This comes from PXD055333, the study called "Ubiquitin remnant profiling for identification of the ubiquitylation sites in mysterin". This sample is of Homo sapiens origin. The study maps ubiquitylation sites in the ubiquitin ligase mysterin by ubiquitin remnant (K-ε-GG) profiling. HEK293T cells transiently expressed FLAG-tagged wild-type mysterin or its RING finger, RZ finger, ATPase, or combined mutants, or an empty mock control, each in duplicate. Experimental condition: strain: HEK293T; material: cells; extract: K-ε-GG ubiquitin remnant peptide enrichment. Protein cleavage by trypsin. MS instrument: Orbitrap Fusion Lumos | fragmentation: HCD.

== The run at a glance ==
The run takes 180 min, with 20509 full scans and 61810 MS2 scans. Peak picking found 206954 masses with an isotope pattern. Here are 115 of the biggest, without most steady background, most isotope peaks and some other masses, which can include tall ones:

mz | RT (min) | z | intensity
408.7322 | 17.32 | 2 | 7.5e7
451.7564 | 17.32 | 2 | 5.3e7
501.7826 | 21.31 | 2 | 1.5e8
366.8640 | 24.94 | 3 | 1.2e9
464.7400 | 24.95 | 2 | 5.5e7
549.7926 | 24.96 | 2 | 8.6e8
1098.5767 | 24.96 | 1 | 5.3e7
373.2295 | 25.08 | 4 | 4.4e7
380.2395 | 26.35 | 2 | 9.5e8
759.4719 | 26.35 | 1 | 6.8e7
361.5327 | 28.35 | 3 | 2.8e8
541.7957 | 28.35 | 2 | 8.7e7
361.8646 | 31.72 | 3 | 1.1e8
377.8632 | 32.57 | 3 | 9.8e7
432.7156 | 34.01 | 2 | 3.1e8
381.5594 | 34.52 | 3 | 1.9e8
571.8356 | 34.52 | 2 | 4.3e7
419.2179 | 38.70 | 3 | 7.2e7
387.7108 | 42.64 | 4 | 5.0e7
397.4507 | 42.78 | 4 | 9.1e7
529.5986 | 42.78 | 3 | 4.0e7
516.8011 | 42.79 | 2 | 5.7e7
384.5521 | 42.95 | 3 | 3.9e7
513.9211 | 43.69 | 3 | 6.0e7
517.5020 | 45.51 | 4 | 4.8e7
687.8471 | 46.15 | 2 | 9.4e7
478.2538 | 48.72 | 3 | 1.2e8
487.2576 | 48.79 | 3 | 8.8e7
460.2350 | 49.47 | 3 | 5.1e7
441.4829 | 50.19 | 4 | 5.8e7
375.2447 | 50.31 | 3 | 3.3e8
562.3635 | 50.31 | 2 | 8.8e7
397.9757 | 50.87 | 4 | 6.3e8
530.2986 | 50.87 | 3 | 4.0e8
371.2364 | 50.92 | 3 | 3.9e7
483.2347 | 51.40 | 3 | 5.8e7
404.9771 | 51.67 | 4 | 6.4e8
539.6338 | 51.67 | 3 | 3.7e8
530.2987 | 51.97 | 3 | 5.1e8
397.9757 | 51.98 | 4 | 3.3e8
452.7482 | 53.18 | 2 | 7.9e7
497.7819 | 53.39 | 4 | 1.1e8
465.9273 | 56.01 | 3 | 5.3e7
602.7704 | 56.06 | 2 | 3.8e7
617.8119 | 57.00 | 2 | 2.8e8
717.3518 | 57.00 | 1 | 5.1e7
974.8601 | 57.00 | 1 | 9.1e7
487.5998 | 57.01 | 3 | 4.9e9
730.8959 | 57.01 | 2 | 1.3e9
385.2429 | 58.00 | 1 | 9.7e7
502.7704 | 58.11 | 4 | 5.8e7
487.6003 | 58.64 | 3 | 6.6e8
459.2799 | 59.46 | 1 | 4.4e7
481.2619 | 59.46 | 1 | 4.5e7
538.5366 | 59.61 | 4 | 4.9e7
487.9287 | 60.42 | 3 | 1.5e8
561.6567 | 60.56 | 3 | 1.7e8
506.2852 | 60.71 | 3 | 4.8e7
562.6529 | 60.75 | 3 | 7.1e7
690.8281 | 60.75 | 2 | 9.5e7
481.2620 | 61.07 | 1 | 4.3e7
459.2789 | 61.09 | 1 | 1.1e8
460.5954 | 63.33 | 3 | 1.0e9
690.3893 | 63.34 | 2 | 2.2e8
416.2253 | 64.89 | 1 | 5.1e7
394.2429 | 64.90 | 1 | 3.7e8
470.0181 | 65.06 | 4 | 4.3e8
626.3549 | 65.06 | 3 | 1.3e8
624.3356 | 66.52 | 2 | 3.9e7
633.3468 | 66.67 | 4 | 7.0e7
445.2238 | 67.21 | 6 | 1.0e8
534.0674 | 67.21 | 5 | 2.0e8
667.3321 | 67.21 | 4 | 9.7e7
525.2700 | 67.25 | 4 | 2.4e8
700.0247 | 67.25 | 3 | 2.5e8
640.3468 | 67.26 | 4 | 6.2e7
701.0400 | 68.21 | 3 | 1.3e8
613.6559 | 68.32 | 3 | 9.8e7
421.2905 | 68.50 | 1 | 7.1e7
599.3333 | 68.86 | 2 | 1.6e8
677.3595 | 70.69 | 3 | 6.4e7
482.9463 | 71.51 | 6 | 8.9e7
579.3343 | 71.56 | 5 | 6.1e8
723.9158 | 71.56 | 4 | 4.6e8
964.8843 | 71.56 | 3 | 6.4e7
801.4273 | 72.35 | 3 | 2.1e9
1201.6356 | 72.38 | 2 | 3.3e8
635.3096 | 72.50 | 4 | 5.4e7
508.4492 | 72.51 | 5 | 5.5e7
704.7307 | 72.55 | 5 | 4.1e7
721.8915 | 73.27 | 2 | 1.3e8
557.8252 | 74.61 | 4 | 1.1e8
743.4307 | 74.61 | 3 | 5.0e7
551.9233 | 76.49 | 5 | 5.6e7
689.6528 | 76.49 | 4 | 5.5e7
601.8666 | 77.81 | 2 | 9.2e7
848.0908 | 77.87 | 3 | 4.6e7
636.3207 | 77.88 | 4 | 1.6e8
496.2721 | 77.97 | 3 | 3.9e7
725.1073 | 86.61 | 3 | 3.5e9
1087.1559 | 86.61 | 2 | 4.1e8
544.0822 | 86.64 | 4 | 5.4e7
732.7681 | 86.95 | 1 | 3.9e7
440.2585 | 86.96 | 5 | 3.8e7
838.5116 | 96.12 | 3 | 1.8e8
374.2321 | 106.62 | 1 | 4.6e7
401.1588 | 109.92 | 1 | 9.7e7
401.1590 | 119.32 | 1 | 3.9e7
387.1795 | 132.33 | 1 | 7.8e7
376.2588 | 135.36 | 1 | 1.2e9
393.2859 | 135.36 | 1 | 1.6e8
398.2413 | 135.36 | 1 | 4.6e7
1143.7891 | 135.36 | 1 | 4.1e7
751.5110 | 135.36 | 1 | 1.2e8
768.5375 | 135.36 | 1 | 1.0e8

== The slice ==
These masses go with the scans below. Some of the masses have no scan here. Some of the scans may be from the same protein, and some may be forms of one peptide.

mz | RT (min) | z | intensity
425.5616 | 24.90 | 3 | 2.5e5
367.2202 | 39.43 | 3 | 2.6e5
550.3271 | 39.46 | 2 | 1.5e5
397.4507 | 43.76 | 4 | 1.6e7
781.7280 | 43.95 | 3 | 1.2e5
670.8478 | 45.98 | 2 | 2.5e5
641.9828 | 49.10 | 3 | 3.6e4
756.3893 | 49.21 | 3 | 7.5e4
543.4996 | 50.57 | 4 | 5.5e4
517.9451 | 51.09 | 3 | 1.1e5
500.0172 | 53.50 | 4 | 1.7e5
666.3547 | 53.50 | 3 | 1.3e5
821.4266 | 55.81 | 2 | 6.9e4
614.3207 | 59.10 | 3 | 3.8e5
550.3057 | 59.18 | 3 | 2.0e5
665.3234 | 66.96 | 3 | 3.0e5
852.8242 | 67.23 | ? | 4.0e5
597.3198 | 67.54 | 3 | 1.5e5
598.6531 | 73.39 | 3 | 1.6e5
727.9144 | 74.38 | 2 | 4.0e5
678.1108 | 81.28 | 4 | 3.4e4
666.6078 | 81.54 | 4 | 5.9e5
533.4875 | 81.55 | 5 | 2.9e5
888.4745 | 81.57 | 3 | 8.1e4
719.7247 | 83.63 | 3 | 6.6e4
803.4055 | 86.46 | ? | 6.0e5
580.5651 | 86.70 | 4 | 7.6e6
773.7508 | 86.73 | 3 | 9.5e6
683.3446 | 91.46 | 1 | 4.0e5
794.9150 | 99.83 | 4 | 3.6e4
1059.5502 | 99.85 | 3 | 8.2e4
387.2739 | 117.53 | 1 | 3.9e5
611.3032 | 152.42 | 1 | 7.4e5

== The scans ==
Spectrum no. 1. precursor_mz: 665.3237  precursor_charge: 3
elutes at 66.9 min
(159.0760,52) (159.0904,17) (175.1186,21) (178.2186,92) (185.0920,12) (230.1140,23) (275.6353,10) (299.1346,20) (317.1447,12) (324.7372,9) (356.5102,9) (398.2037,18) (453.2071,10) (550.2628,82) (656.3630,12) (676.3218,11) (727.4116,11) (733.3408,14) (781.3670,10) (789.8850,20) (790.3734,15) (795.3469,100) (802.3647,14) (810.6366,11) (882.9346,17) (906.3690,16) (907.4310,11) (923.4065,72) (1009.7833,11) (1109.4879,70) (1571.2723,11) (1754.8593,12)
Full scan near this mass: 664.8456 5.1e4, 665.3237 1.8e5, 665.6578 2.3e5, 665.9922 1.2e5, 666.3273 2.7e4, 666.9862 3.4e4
Candidates, best first: {"TGASVLNK[+114.0429]WQMNPYDR": 0.99}
Protein: ATP-dependent RNA helicase DDX1 (DDX1, Q92499)
Peak assignments: 175.1186 = y1 +R, 453.2071 = y3 +YD, 550.2628 = y4 +P, 275.6353 = y4(2+), 795.3469 = y6 +MN, 923.4065 = y7 +Q, 1109.4879 = y8 +W, 676.3218 = y9(2+) +K[+114.0429], 733.3408 = y10(2+) +N, 789.8850 = y11(2+) +L, 882.9346 = y13(2+) +SV, 159.0760 = b2 +TG, 230.1140 = b3 +A, 317.1447 = b4 +S, 906.3690 = y7-NH3, 781.3670 = y11-NH3(2+), 299.1346 = b4-H2O, 398.2037 = b5-H2O, 159.0904 = imm(W)

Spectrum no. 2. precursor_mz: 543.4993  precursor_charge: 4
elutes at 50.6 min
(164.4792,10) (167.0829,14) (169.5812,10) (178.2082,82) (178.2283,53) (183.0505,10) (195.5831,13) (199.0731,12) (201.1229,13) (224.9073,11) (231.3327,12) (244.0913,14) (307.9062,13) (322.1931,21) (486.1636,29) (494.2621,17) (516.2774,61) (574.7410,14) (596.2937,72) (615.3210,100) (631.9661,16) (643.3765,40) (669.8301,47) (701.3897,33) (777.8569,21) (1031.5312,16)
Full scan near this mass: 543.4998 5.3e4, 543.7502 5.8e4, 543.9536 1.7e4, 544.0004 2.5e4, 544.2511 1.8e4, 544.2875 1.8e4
Candidates, best first: {"EMQDLSEFC[+57.0215]SDKPK[+114.0429]SGAK": 0.75, "EMQDLSEFC[+57.0215]SDKPKSGAK[+114.0429]": 0.10, "EMQDLSEFC[+57.0215]SDK[+114.0429]PKSGAK": 0.05}
Protein: PAT complex subunit CCDC47 (CCDC47, Q96A33)
Peak assignments (best match): 701.3897 = y6, 1031.5312 = y9 +SDK, 516.2774 = y9(2+), 596.2937 = y10(2+) +C[+57.0215], 669.8301 = y11(2+) +F, 777.8569 = y13(2+) +SE, 201.1229 = y2-NH3, 486.1636 = b4-H2O

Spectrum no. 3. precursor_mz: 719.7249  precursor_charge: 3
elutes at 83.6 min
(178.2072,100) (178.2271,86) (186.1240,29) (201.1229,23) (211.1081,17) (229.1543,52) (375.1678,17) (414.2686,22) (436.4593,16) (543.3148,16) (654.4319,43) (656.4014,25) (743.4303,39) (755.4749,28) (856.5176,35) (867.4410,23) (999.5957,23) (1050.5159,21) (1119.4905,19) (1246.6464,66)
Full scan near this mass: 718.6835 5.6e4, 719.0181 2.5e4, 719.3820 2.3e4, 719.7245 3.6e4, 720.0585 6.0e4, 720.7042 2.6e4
Candidates, best first: {"C[+57.0215]TLAEK[+114.0429]LGGSAVISLEGKPL": 0.90}
Protein: Cofilin-1 (CFL1, P23528)
Peak assignments: 229.1543 = y2 +PL, 414.2686 = y4 +GK, 543.3148 = y5 +E, 656.4014 = y6 +L, 743.4303 = y7 +S, 856.5176 = y8 +I, 375.1678 = b3 +C[+57.0215]TL

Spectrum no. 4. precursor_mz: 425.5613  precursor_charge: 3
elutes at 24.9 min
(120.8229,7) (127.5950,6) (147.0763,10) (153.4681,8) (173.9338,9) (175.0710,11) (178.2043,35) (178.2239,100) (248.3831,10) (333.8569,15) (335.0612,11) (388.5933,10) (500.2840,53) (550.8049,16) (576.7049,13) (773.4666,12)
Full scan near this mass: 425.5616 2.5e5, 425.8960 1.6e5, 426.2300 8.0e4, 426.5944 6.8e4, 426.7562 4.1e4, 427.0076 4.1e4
Candidates, best first: {"SSTPEEVKK[+114.0429]R": 0.45, "SSTPEEVK[+114.0429]KR": 0.40}
Protein: Cofilin-1 (CFL1, P23528)
Peak assignments (best match): 773.4666 = y5, 500.2840 = y7(2+) +PE, 333.8569 = y7(3+), 550.8049 = y8(2+) +T, 175.0710 = b2 +SS, 147.0763 = a2

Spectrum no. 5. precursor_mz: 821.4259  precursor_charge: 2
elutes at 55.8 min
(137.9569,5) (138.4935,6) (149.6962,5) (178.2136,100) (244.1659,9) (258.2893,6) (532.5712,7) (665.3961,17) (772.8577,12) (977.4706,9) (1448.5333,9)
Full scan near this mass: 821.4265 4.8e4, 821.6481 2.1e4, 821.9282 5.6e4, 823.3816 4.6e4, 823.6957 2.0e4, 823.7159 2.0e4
Candidates, best first: {"MASSMK[+114.0429]QVPNPLPK": 0.60}
Protein: Huntingtin-interacting protein 1 (HIP1, O00291), if the peptide is right
Peak assignments: 244.1659 = y2 +PK, 665.3961 = y6, 977.4706 = b8

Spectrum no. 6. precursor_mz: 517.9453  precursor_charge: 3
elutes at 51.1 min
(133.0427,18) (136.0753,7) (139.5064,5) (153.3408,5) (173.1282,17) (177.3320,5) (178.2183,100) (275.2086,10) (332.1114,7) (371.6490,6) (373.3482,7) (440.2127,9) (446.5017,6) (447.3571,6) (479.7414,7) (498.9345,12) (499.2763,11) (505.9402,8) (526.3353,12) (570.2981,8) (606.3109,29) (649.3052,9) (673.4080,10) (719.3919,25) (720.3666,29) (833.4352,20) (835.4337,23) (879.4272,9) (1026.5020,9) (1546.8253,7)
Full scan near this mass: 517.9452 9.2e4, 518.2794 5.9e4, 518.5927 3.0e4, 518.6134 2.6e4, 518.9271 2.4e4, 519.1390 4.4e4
Candidates, best first: {"K[+114.0429]AVLFC[+57.0215]LSEDKK": 0.99}
Protein: Cofilin-1 (CFL1, P23528)
Peak assignments: 275.2086 = y2 +KK, 606.3109 = y5 +SED, 719.3919 = y6 +L, 879.4272 = y7 +C[+57.0215], 440.2127 = y7(2+), 1026.5020 = y8 +F, 570.2981 = y9(2+) +L, 526.3353 = b4, 673.4080 = b5 +F, 833.4352 = b6 +C[+57.0215], 332.1114 = int(SED), 133.0427 = imm(C(cam))

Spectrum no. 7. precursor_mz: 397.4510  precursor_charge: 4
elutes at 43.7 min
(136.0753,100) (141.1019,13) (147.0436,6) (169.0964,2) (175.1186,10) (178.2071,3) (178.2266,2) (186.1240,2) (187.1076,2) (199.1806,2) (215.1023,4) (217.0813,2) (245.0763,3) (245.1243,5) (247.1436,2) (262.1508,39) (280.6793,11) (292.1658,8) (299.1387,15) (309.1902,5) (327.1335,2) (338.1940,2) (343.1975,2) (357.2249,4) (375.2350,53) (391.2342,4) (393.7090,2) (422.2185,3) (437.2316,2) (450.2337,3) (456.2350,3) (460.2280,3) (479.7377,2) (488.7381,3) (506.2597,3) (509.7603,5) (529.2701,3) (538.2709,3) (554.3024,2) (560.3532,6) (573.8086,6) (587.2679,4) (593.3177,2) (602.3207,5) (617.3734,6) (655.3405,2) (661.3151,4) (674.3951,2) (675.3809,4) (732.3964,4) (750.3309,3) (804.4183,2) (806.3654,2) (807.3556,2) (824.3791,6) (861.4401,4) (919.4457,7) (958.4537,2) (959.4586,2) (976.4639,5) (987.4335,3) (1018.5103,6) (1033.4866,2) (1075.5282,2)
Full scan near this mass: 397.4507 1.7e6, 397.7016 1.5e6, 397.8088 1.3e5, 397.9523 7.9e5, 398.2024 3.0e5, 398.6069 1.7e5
Candidates, best first: unassigned

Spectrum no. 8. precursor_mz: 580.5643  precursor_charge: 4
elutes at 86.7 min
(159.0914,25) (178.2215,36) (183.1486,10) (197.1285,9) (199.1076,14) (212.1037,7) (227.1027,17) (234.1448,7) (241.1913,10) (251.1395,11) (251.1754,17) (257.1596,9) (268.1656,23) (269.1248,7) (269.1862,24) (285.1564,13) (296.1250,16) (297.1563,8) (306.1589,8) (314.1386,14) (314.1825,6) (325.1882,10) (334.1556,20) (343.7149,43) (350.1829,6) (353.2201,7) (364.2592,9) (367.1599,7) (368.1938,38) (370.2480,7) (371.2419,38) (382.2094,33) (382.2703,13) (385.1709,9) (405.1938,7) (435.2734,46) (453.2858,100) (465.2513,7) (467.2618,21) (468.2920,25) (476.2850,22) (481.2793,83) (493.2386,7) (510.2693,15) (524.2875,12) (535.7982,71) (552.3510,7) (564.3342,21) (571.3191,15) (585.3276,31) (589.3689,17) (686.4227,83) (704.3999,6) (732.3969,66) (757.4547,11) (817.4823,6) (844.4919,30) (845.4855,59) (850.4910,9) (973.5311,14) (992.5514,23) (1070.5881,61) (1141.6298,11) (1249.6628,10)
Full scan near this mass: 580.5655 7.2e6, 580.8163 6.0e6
Candidates, best first: {"KEDLVFIFWAPESAPLK[+114.0429]SK": 0.98}
Protein: Cofilin-1 (CFL1, P23528) (or a close relative)
Peak assignments: 234.1448 = y2 +SK, 476.2850 = y3 +K[+114.0429], 589.3689 = y4 +L, 197.1285 = y4(3+), 686.4227 = y5 +P, 343.7149 = y5(2+), 757.4547 = y6 +A, 844.4919 = y7 +S, 973.5311 = y8 +E, 1070.5881 = y9 +P, 535.7982 = y9(2+), 1141.6298 = y10 +A, 571.3191 = y10(2+), 585.3276 = b5, 732.3969 = b6 +F, 845.4855 = b7 +I, 992.5514 = b8 +F, 1249.6628 = b10 +WA, 704.3999 = a6, 817.4823 = a7, 199.1076 = int(PE-CO), 227.1027 = int(PE), 296.1250 = int(PES-H2O), 306.1589 = int(FW-CO), 314.1386 = int(PES), 334.1556 = int(FW), 385.1709 = int(APES), 405.1938 = int(FWA), 453.2858 = int(PLK[+114.0429]), 159.0914 = imm(W)

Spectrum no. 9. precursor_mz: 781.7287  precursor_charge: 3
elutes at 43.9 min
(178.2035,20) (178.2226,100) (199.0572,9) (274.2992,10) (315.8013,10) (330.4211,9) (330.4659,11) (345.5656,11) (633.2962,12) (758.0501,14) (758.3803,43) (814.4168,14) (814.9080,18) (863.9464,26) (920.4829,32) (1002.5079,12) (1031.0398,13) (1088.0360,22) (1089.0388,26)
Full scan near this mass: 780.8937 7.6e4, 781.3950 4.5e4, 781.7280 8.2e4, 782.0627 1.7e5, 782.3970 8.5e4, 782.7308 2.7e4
Candidates, best first: {"APDGYIVK[+114.0429]SQHSGNAQVTQTK": 0.35, "APDGYIVKSQHSGNAQVTQTK[+114.0429]": 0.25}
Protein: ATP-dependent RNA helicase DDX1 (DDX1, Q92499), if the peptide is right
Peak assignments (best match): 814.4168 = y14(2+), 863.9464 = y15(2+) +V, 920.4829 = y16(2+) +I, 1088.0360 = y19(2+) +DGY, 758.0501 = y20(3+) +P

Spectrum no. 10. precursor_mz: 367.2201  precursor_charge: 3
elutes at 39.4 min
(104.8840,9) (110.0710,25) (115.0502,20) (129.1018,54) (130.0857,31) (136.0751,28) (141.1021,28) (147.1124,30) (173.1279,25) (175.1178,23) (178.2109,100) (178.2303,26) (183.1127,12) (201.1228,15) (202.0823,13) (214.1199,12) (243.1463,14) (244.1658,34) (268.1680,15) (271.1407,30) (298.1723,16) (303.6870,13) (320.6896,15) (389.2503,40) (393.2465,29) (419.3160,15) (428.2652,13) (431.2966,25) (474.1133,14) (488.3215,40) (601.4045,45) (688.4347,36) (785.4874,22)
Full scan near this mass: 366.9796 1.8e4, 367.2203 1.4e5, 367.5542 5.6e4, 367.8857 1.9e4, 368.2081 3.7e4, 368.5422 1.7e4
Candidates, best first: {"LSNPSLVK[+114.0429]K": 0.99}
Protein: Bromodomain adjacent to zinc finger domain protein 1A (BAZ1A, Q9NRL2)
Peak assignments: 147.1124 = y1 +K, 389.2503 = y2 +K[+114.0429], 488.3215 = y3 +V, 601.4045 = y4 +L, 688.4347 = y5 +S, 785.4874 = y6 +P, 393.2465 = y6(2+), 201.1228 = b2 +LS, 129.1018 = y1-H2O, 130.0857 = y1-NH3, 183.1127 = b2-H2O, 173.1279 = a2

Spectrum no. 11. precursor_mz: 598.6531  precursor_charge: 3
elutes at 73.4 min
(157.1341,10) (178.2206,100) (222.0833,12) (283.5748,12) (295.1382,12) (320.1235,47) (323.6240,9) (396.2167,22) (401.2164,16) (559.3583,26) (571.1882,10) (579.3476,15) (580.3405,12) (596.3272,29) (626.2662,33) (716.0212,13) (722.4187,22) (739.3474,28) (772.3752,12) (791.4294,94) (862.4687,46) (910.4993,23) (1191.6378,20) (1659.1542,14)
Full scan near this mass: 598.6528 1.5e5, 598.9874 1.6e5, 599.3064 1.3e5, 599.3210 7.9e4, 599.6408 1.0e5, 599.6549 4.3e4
Candidates, best first: {"DGFVALSK[+114.0429]APDGYIVK": 0.90}
Protein: ATP-dependent RNA helicase DDX1 (DDX1, Q92499)
Peak assignments: 579.3476 = y5, 791.4294 = y7 +PD, 396.2167 = y7(2+), 862.4687 = y8 +A, 1191.6378 = y10 +SK[+114.0429], 596.3272 = y10(2+), 320.1235 = b3 +DGF, 401.2164 = int(SK[+114.0429]A)

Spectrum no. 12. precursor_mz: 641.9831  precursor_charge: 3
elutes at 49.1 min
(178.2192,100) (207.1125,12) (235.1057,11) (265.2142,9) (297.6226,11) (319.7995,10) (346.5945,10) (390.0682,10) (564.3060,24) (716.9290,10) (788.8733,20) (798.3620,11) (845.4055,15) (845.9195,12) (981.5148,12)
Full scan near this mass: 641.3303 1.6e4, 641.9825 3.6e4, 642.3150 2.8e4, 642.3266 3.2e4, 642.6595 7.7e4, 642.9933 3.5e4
Candidates, best first: {"YALYDATYETKESK[+114.0429]K": 0.30, "YALYDATYETK[+114.0429]ESKK": 0.25}
Protein: Cofilin-1 (CFL1, P23528) (or a close relative), if the peptide is right
Peak assignments (best match): 788.8733 = y12(2+), 845.4055 = y13(2+) +L, 235.1057 = b2 +YA, 798.3620 = b7, 207.1125 = a2

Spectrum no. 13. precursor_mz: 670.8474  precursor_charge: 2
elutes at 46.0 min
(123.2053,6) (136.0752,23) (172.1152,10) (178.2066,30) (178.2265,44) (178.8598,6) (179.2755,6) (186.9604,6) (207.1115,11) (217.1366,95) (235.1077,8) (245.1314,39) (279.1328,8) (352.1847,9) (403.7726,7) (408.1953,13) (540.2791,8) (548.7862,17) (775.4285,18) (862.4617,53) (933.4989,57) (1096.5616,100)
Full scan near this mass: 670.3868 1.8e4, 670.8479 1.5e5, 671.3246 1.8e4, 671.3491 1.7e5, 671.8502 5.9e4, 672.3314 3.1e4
Candidates, best first: {"MIYASSK[+114.0429]DAIK": 0.60, "MIYASSKDAIK[+114.0429]": 0.30}
Protein: Cofilin-1 (CFL1, P23528) (or a close relative)
Peak assignments (best match): 775.4285 = y6, 862.4617 = y7 +S, 933.4989 = y8 +A, 1096.5616 = y9 +Y, 548.7862 = y9(2+), 245.1314 = b2 +MI, 408.1953 = b3 +Y, 217.1366 = a2, 207.1115 = int(YA-CO), 235.1077 = int(YA), 136.0752 = imm(Y)

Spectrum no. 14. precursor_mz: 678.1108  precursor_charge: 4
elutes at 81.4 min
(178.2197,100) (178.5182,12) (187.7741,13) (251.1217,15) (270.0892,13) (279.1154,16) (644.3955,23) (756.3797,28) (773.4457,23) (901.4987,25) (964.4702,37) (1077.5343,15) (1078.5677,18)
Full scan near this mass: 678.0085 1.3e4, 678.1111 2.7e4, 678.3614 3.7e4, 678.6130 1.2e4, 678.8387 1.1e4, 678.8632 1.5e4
Candidates, best first: {"AAGGGSYK[+114.0429]GHVDILAPTVQELAALEK": 0.60}
Protein: ATP-dependent RNA helicase DDX1 (DDX1, Q92499), if the peptide is right
Peak assignments: 644.3955 = y6, 773.4457 = y7 +E, 901.4987 = y8 +Q, 756.3797 = b15(2+)

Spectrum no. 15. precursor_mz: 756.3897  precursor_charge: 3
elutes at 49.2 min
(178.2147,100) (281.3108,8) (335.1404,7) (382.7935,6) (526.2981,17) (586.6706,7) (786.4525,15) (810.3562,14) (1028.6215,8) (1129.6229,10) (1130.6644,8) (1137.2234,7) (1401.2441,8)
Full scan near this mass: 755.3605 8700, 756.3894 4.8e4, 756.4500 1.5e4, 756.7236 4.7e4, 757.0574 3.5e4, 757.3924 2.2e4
Candidates, best first: {"SQHSGNAQVTQTK[+114.0429]FLPNAPK": 0.60}
Protein: ATP-dependent RNA helicase DDX1 (DDX1, Q92499), if the peptide is right
Peak assignments: 526.2981 = y5, 786.4525 = y7 +FL, 1129.6229 = y9 +TK[+114.0429], 810.3562 = b8, 335.1404 = b3-H2O

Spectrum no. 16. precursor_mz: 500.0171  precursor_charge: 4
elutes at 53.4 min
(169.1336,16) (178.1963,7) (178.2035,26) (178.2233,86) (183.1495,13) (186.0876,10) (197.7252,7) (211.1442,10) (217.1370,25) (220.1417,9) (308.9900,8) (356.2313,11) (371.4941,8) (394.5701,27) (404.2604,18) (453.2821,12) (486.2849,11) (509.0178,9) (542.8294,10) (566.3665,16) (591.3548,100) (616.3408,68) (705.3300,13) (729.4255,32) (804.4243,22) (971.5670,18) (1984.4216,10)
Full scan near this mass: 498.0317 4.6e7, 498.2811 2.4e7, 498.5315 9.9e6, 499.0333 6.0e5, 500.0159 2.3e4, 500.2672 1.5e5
Candidates, best first: {"IMQEEGQPLK[+114.0429]LPDTKR": 0.90}
Protein: PAT complex subunit CCDC47 (CCDC47, Q96A33)
Peak assignments: 404.2604 = y3 +TKR, 616.3408 = y5 +PD, 729.4255 = y6 +L, 971.5670 = y7 +K[+114.0429], 486.2849 = y7(2+), 542.8294 = y8(2+) +L, 591.3548 = y9(2+) +P, 394.5701 = y9(3+), 804.4243 = y13-NH3(2+), 217.1370 = a2, 183.1495 = int(PL-CO), 186.0876 = int(GQ), 211.1442 = int(PL), 356.2313 = int(LK[+114.0429]), 453.2821 = int(PLK[+114.0429]), 566.3665 = int(PLK[+114.0429]L)

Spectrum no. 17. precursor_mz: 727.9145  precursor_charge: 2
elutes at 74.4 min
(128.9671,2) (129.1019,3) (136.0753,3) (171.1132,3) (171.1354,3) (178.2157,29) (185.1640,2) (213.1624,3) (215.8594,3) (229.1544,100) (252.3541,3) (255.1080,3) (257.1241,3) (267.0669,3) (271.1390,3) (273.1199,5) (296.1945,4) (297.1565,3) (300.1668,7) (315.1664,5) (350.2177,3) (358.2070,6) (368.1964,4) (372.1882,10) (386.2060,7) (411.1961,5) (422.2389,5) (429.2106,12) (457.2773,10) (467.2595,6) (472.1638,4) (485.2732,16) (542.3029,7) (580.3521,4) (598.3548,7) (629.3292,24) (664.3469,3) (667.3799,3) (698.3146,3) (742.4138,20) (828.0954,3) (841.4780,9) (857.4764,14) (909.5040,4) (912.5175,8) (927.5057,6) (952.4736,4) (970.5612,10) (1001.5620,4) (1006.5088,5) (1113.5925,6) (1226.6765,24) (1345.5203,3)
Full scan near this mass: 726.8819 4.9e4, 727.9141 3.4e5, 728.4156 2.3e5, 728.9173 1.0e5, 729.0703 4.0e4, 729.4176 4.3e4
Candidates, best first: {"LGGSAVISLEGK[+114.0429]PL": 0.99}
Protein: Cofilin-1 (CFL1, P23528)
Peak assignments: 229.1544 = y2 +PL, 857.4764 = y7, 970.5612 = y8 +I, 171.1132 = b2 +LG, 315.1664 = b4 +GS, 386.2060 = b5 +A, 485.2732 = b6 +V, 598.3548 = b7 +I, 927.5057 = b10 +SLE, 1226.6765 = b12 +GK[+114.0429], 297.1565 = b4-H2O, 368.1964 = b5-H2O, 467.2595 = b6-H2O, 580.3521 = b7-H2O, 667.3799 = b8-H2O, 909.5040 = b10-H2O, 358.2070 = a5, 457.2773 = a6, 185.1640 = int(VI-CO), 213.1624 = int(VI), 273.1199 = int(GGSA), 300.1668 = int(GK[+114.0429]), 411.1961 = int(EGK[+114.0429]-H2O), 429.2106 = int(EGK[+114.0429])

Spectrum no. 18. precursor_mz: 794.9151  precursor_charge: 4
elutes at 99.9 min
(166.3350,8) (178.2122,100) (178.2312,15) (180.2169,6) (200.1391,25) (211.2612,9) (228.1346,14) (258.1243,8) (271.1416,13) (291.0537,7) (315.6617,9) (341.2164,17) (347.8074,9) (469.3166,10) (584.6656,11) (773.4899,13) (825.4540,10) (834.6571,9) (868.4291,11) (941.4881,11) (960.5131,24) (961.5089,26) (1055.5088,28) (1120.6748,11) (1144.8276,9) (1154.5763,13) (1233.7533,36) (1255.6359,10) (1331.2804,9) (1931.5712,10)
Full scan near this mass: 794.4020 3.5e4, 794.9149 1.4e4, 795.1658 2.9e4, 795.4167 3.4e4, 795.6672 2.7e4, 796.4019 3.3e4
Candidates, best first: {"NIILEEGK[+114.0429]EILVGDVGQTVDDPYATFVK": 0.60}
Protein: Cofilin-1 (CFL1, P23528), if the peptide is right
Peak assignments: 825.4540 = y7, 1055.5088 = y9 +DD, 1154.5763 = y10 +V, 1255.6359 = y11 +T, 228.1346 = b2 +NI, 341.2164 = b3 +I, 961.5089 = b17(2+), 200.1391 = a2

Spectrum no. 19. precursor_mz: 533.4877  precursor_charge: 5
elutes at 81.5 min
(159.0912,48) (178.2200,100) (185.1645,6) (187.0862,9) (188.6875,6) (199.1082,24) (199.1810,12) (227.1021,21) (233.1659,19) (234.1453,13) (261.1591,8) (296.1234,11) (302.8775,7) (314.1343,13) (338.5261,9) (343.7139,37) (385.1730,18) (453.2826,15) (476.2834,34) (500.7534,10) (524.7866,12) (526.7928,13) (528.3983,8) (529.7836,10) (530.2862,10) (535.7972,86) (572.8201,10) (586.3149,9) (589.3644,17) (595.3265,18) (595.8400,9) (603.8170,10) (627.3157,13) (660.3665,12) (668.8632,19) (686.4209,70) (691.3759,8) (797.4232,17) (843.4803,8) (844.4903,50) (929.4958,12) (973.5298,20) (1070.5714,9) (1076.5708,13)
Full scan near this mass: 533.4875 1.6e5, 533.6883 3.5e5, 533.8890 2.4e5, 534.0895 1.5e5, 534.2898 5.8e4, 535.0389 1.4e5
Compared with scan 8, this peptide measures about 344.17 Da heavier. Recurring here: that scan's y2, y3, y4, y5, y5(2+), y7, y8 and y9(2+). Shifted by that mass: scan 8's b5 to 929.4958 (b8 here), b6 to 1076.5708 (b9 here).
Candidates, best first: {"ESKKEDLVFIFWAPESAPLK[+114.0429]SK": 0.98}
Protein: Cofilin-1 (CFL1, P23528) (or a close relative)
Peak assignments: 234.1453 = y2 +SK, 476.2834 = y3 +K[+114.0429], 589.3644 = y4 +L, 686.4209 = y5 +P, 343.7139 = y5(2+), 844.4903 = y7 +SA, 973.5298 = y8 +E, 535.7972 = y9(2+) +P, 929.4958 = b8, 1076.5708 = b9 +F, 595.3265 = b10(2+) +I, 668.8632 = b11(2+) +F, 797.4232 = b13(2+) +WA, 526.7928 = y9-H2O(2+), 529.7836 = b9-H2O(2+), 199.1082 = int(PE-CO), 227.1021 = int(PE), 233.1659 = int(FI-CO), 261.1591 = int(FI), 296.1234 = int(PES-H2O), 314.1343 = int(PES), 385.1730 = int(APES), 453.2826 = int(PLK[+114.0429]), 159.0912 = imm(W), 530.2862 = b9-H2O(2+) iso1

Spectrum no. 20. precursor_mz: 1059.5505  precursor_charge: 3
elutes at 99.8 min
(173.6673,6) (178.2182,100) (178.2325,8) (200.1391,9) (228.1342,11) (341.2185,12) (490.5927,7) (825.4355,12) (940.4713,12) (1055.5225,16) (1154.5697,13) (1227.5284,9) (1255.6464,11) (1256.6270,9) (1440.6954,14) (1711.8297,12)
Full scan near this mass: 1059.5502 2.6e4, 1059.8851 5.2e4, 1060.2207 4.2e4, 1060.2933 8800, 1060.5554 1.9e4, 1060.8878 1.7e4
Candidates, best first: {"NIILEEGK[+114.0429]EILVGDVGQTVDDPYATFVK": 0.90}
Protein: Cofilin-1 (CFL1, P23528)
Peak assignments: 825.4355 = y7, 940.4713 = y8 +D, 1055.5225 = y9 +D, 1154.5697 = y10 +V, 1440.6954 = y13 +GQT, 1711.8297 = y16 +GDV, 228.1342 = b2 +NI, 341.2185 = b3 +I, 200.1391 = a2

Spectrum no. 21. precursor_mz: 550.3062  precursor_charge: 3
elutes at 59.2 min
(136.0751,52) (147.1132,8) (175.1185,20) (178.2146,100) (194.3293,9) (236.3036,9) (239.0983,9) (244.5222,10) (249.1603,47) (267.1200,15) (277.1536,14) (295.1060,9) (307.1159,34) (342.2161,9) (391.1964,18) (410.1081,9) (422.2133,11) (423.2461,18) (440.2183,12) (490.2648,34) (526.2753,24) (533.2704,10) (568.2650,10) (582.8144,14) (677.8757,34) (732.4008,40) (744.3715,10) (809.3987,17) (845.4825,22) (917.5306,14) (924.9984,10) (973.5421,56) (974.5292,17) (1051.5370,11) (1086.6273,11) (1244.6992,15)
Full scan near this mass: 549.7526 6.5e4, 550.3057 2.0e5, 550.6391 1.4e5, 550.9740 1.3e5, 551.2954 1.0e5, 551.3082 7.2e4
Candidates, best first: {"IYQGTLGAIK[+114.0429]VTDR": 0.99}
Protein: Bromodomain adjacent to zinc finger domain protein 1A (BAZ1A, Q9NRL2)
Peak assignments: 175.1185 = y1 +R, 391.1964 = y3 +TD, 490.2648 = y4 +V, 732.4008 = y5 +K[+114.0429], 845.4825 = y6 +I, 423.2461 = y6(2+), 973.5421 = y8 +GA, 1086.6273 = y9 +L, 1244.6992 = y11 +GT, 277.1536 = b2 +IY, 677.8757 = y12-H2O(2+), 249.1603 = a2, 342.2161 = int(K[+114.0429]V), 136.0751 = imm(Y)

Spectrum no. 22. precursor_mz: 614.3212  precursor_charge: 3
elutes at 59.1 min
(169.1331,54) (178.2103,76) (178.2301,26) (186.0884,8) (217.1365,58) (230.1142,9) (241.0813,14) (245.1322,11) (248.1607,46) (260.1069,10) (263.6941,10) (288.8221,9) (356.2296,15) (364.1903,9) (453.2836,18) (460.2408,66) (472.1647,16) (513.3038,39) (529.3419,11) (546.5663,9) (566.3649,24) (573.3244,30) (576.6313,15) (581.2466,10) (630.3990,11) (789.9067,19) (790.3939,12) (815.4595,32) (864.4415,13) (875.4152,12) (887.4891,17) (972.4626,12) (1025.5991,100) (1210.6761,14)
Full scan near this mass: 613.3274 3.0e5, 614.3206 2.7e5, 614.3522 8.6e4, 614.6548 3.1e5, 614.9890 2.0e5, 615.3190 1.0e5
Relative to scan 16, the neutral mass is about 156.10 Da lighter. Shifted by that mass, divided by the ion's charge: scan 16's y3 to 248.1607 (y2 here), y5 to 460.2408 (y4 here), y6 to 573.3244 (y5 here), y7 to 815.4595 (y6 here), y9(2+) to 513.3038 (y8(2+) here).
Candidates, best first: {"IMQEEGQPLK[+114.0429]LPDTK": 0.99}
Protein: PAT complex subunit CCDC47 (CCDC47, Q96A33)
Peak assignments: 248.1607 = y2 +TK, 460.2408 = y4 +PD, 573.3244 = y5 +L, 815.4595 = y6 +K[+114.0429], 1025.5991 = y8 +PL, 513.3038 = y8(2+), 1210.6761 = y10 +GQ, 864.4415 = y14(2+), 245.1322 = b2 +IM, 789.9067 = y13-H2O(2+), 217.1365 = a2, 186.0884 = int(GQ), 260.1069 = int(MQ), 356.2296 = int(LK[+114.0429]), 453.2836 = int(PLK[+114.0429]), 566.3649 = int(PLK[+114.0429]L)

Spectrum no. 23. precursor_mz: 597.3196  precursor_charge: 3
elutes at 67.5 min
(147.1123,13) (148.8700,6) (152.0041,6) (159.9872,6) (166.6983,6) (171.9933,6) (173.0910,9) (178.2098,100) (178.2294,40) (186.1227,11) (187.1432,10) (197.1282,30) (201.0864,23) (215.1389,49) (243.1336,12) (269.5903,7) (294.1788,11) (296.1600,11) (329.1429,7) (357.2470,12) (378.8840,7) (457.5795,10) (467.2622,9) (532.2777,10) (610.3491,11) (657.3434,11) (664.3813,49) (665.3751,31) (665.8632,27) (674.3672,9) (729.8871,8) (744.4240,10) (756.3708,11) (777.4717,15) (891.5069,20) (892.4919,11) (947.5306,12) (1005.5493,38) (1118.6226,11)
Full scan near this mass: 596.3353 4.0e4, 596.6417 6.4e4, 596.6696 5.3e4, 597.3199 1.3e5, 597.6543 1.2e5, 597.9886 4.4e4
Candidates, best first: {"ELAEQTLNNIK[+114.0429]QFK": 0.99}
Protein: ATP-dependent RNA helicase DDX1 (DDX1, Q92499)
Peak assignments: 147.1123 = y1 +K, 294.1788 = y2 +F, 664.3813 = y4 +K[+114.0429]Q, 777.4717 = y5 +I, 891.5069 = y6 +N, 1005.5493 = y7 +N, 1118.6226 = y8 +L, 610.3491 = y9(2+) +T, 674.3672 = y10(2+) +Q, 243.1336 = b2 +EL, 665.3751 = y10-H2O(2+), 665.8632 = y10-NH3(2+), 729.8871 = y11-H2O(2+), 296.1600 = b3-H2O, 215.1389 = a2, 173.0910 = int(AE-CO), 201.0864 = int(AE), 329.1429 = int(AEQ)

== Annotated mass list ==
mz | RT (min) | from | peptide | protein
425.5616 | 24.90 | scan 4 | SSTPEEVKK[+114.0429]R (site uncertain) | CFL1
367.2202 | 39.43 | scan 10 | LSNPSLVK[+114.0429]K | BAZ1A
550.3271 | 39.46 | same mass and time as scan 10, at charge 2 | LSNPSLVK[+114.0429]K | BAZ1A
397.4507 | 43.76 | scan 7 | unknown | -
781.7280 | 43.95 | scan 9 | APDGYIVK[+114.0429]SQHSGNAQVTQTK (only a guess) | DDX1, if the peptide is right
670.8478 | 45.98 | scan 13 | MIYASSK[+114.0429]DAIK (site uncertain) | CFL1 (or a close relative)
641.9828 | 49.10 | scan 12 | YALYDATYETKESK[+114.0429]K (only a guess) | CFL1 (or a close relative), if the peptide is right
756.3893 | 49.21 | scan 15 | SQHSGNAQVTQTK[+114.0429]FLPNAPK (uncertain) | DDX1, if the peptide is right
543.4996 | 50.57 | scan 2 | EMQDLSEFC[+57.0215]SDKPK[+114.0429]SGAK (site uncertain) | CCDC47
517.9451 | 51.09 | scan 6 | K[+114.0429]AVLFC[+57.0215]LSEDKK | CFL1
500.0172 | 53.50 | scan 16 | IMQEEGQPLK[+114.0429]LPDTKR | CCDC47
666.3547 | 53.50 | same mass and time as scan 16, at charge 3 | IMQEEGQPLK[+114.0429]LPDTKR | CCDC47
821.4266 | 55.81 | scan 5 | MASSMK[+114.0429]QVPNPLPK (uncertain) | HIP1, if the peptide is right
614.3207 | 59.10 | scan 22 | IMQEEGQPLK[+114.0429]LPDTK | CCDC47
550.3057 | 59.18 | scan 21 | IYQGTLGAIK[+114.0429]VTDR | BAZ1A
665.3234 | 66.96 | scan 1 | TGASVLNK[+114.0429]WQMNPYDR | DDX1
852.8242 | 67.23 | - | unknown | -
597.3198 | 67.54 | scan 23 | ELAEQTLNNIK[+114.0429]QFK | DDX1
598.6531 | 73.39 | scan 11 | DGFVALSK[+114.0429]APDGYIVK | DDX1
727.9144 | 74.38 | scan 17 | LGGSAVISLEGK[+114.0429]PL | CFL1
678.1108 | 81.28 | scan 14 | AAGGGSYK[+114.0429]GHVDILAPTVQELAALEK (uncertain) | DDX1, if the peptide is right
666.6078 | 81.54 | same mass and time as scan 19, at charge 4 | ESKKEDLVFIFWAPESAPLK[+114.0429]SK | CFL1 (or a close relative)
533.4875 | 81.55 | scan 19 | ESKKEDLVFIFWAPESAPLK[+114.0429]SK | CFL1 (or a close relative)
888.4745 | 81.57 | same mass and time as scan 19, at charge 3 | ESKKEDLVFIFWAPESAPLK[+114.0429]SK | CFL1 (or a close relative)
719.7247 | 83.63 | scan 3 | C[+57.0215]TLAEK[+114.0429]LGGSAVISLEGKPL | CFL1
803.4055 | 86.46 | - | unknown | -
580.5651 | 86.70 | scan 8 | KEDLVFIFWAPESAPLK[+114.0429]SK | CFL1 (or a close relative)
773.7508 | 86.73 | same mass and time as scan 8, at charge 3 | KEDLVFIFWAPESAPLK[+114.0429]SK | CFL1 (or a close relative)
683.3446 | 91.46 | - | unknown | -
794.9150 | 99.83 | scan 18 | NIILEEGK[+114.0429]EILVGDVGQTVDDPYATFVK (uncertain) | CFL1, if the peptide is right
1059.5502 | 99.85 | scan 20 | NIILEEGK[+114.0429]EILVGDVGQTVDDPYATFVK | CFL1
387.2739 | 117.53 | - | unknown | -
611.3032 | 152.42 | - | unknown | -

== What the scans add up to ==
- Scans 1, 11 and 23: 3 peptides of ATP-dependent RNA helicase DDX1 (DDX1, Q92499). These scans cover residues 83-98, 253-268 and 297-310 of its 740 residues. Scans 9, 14 and 15 may belong here too.
- Scans 2, 16 and 22: 3 peptides of PAT complex subunit CCDC47 (CCDC47, Q96A33). These scans cover residues 275-292 and 342-357 of its 483 residues.
- Scans 3, 4, 6, 8, 13, 17, 19 and 20: 8 peptides of Cofilin-1 (CFL1, P23528). These scans cover residues 23-32, 34-73, 93-125 and 147-166 of its 166 residues. 3 of the peptides could also come from a close relative. Scans 12 and 18 may belong here too.
- Scans 10 and 21: 2 peptides of Bromodomain adjacent to zinc finger domain protein 1A (BAZ1A, Q9NRL2). These scans cover residues 591-599 and 990-1003 of its 1556 residues.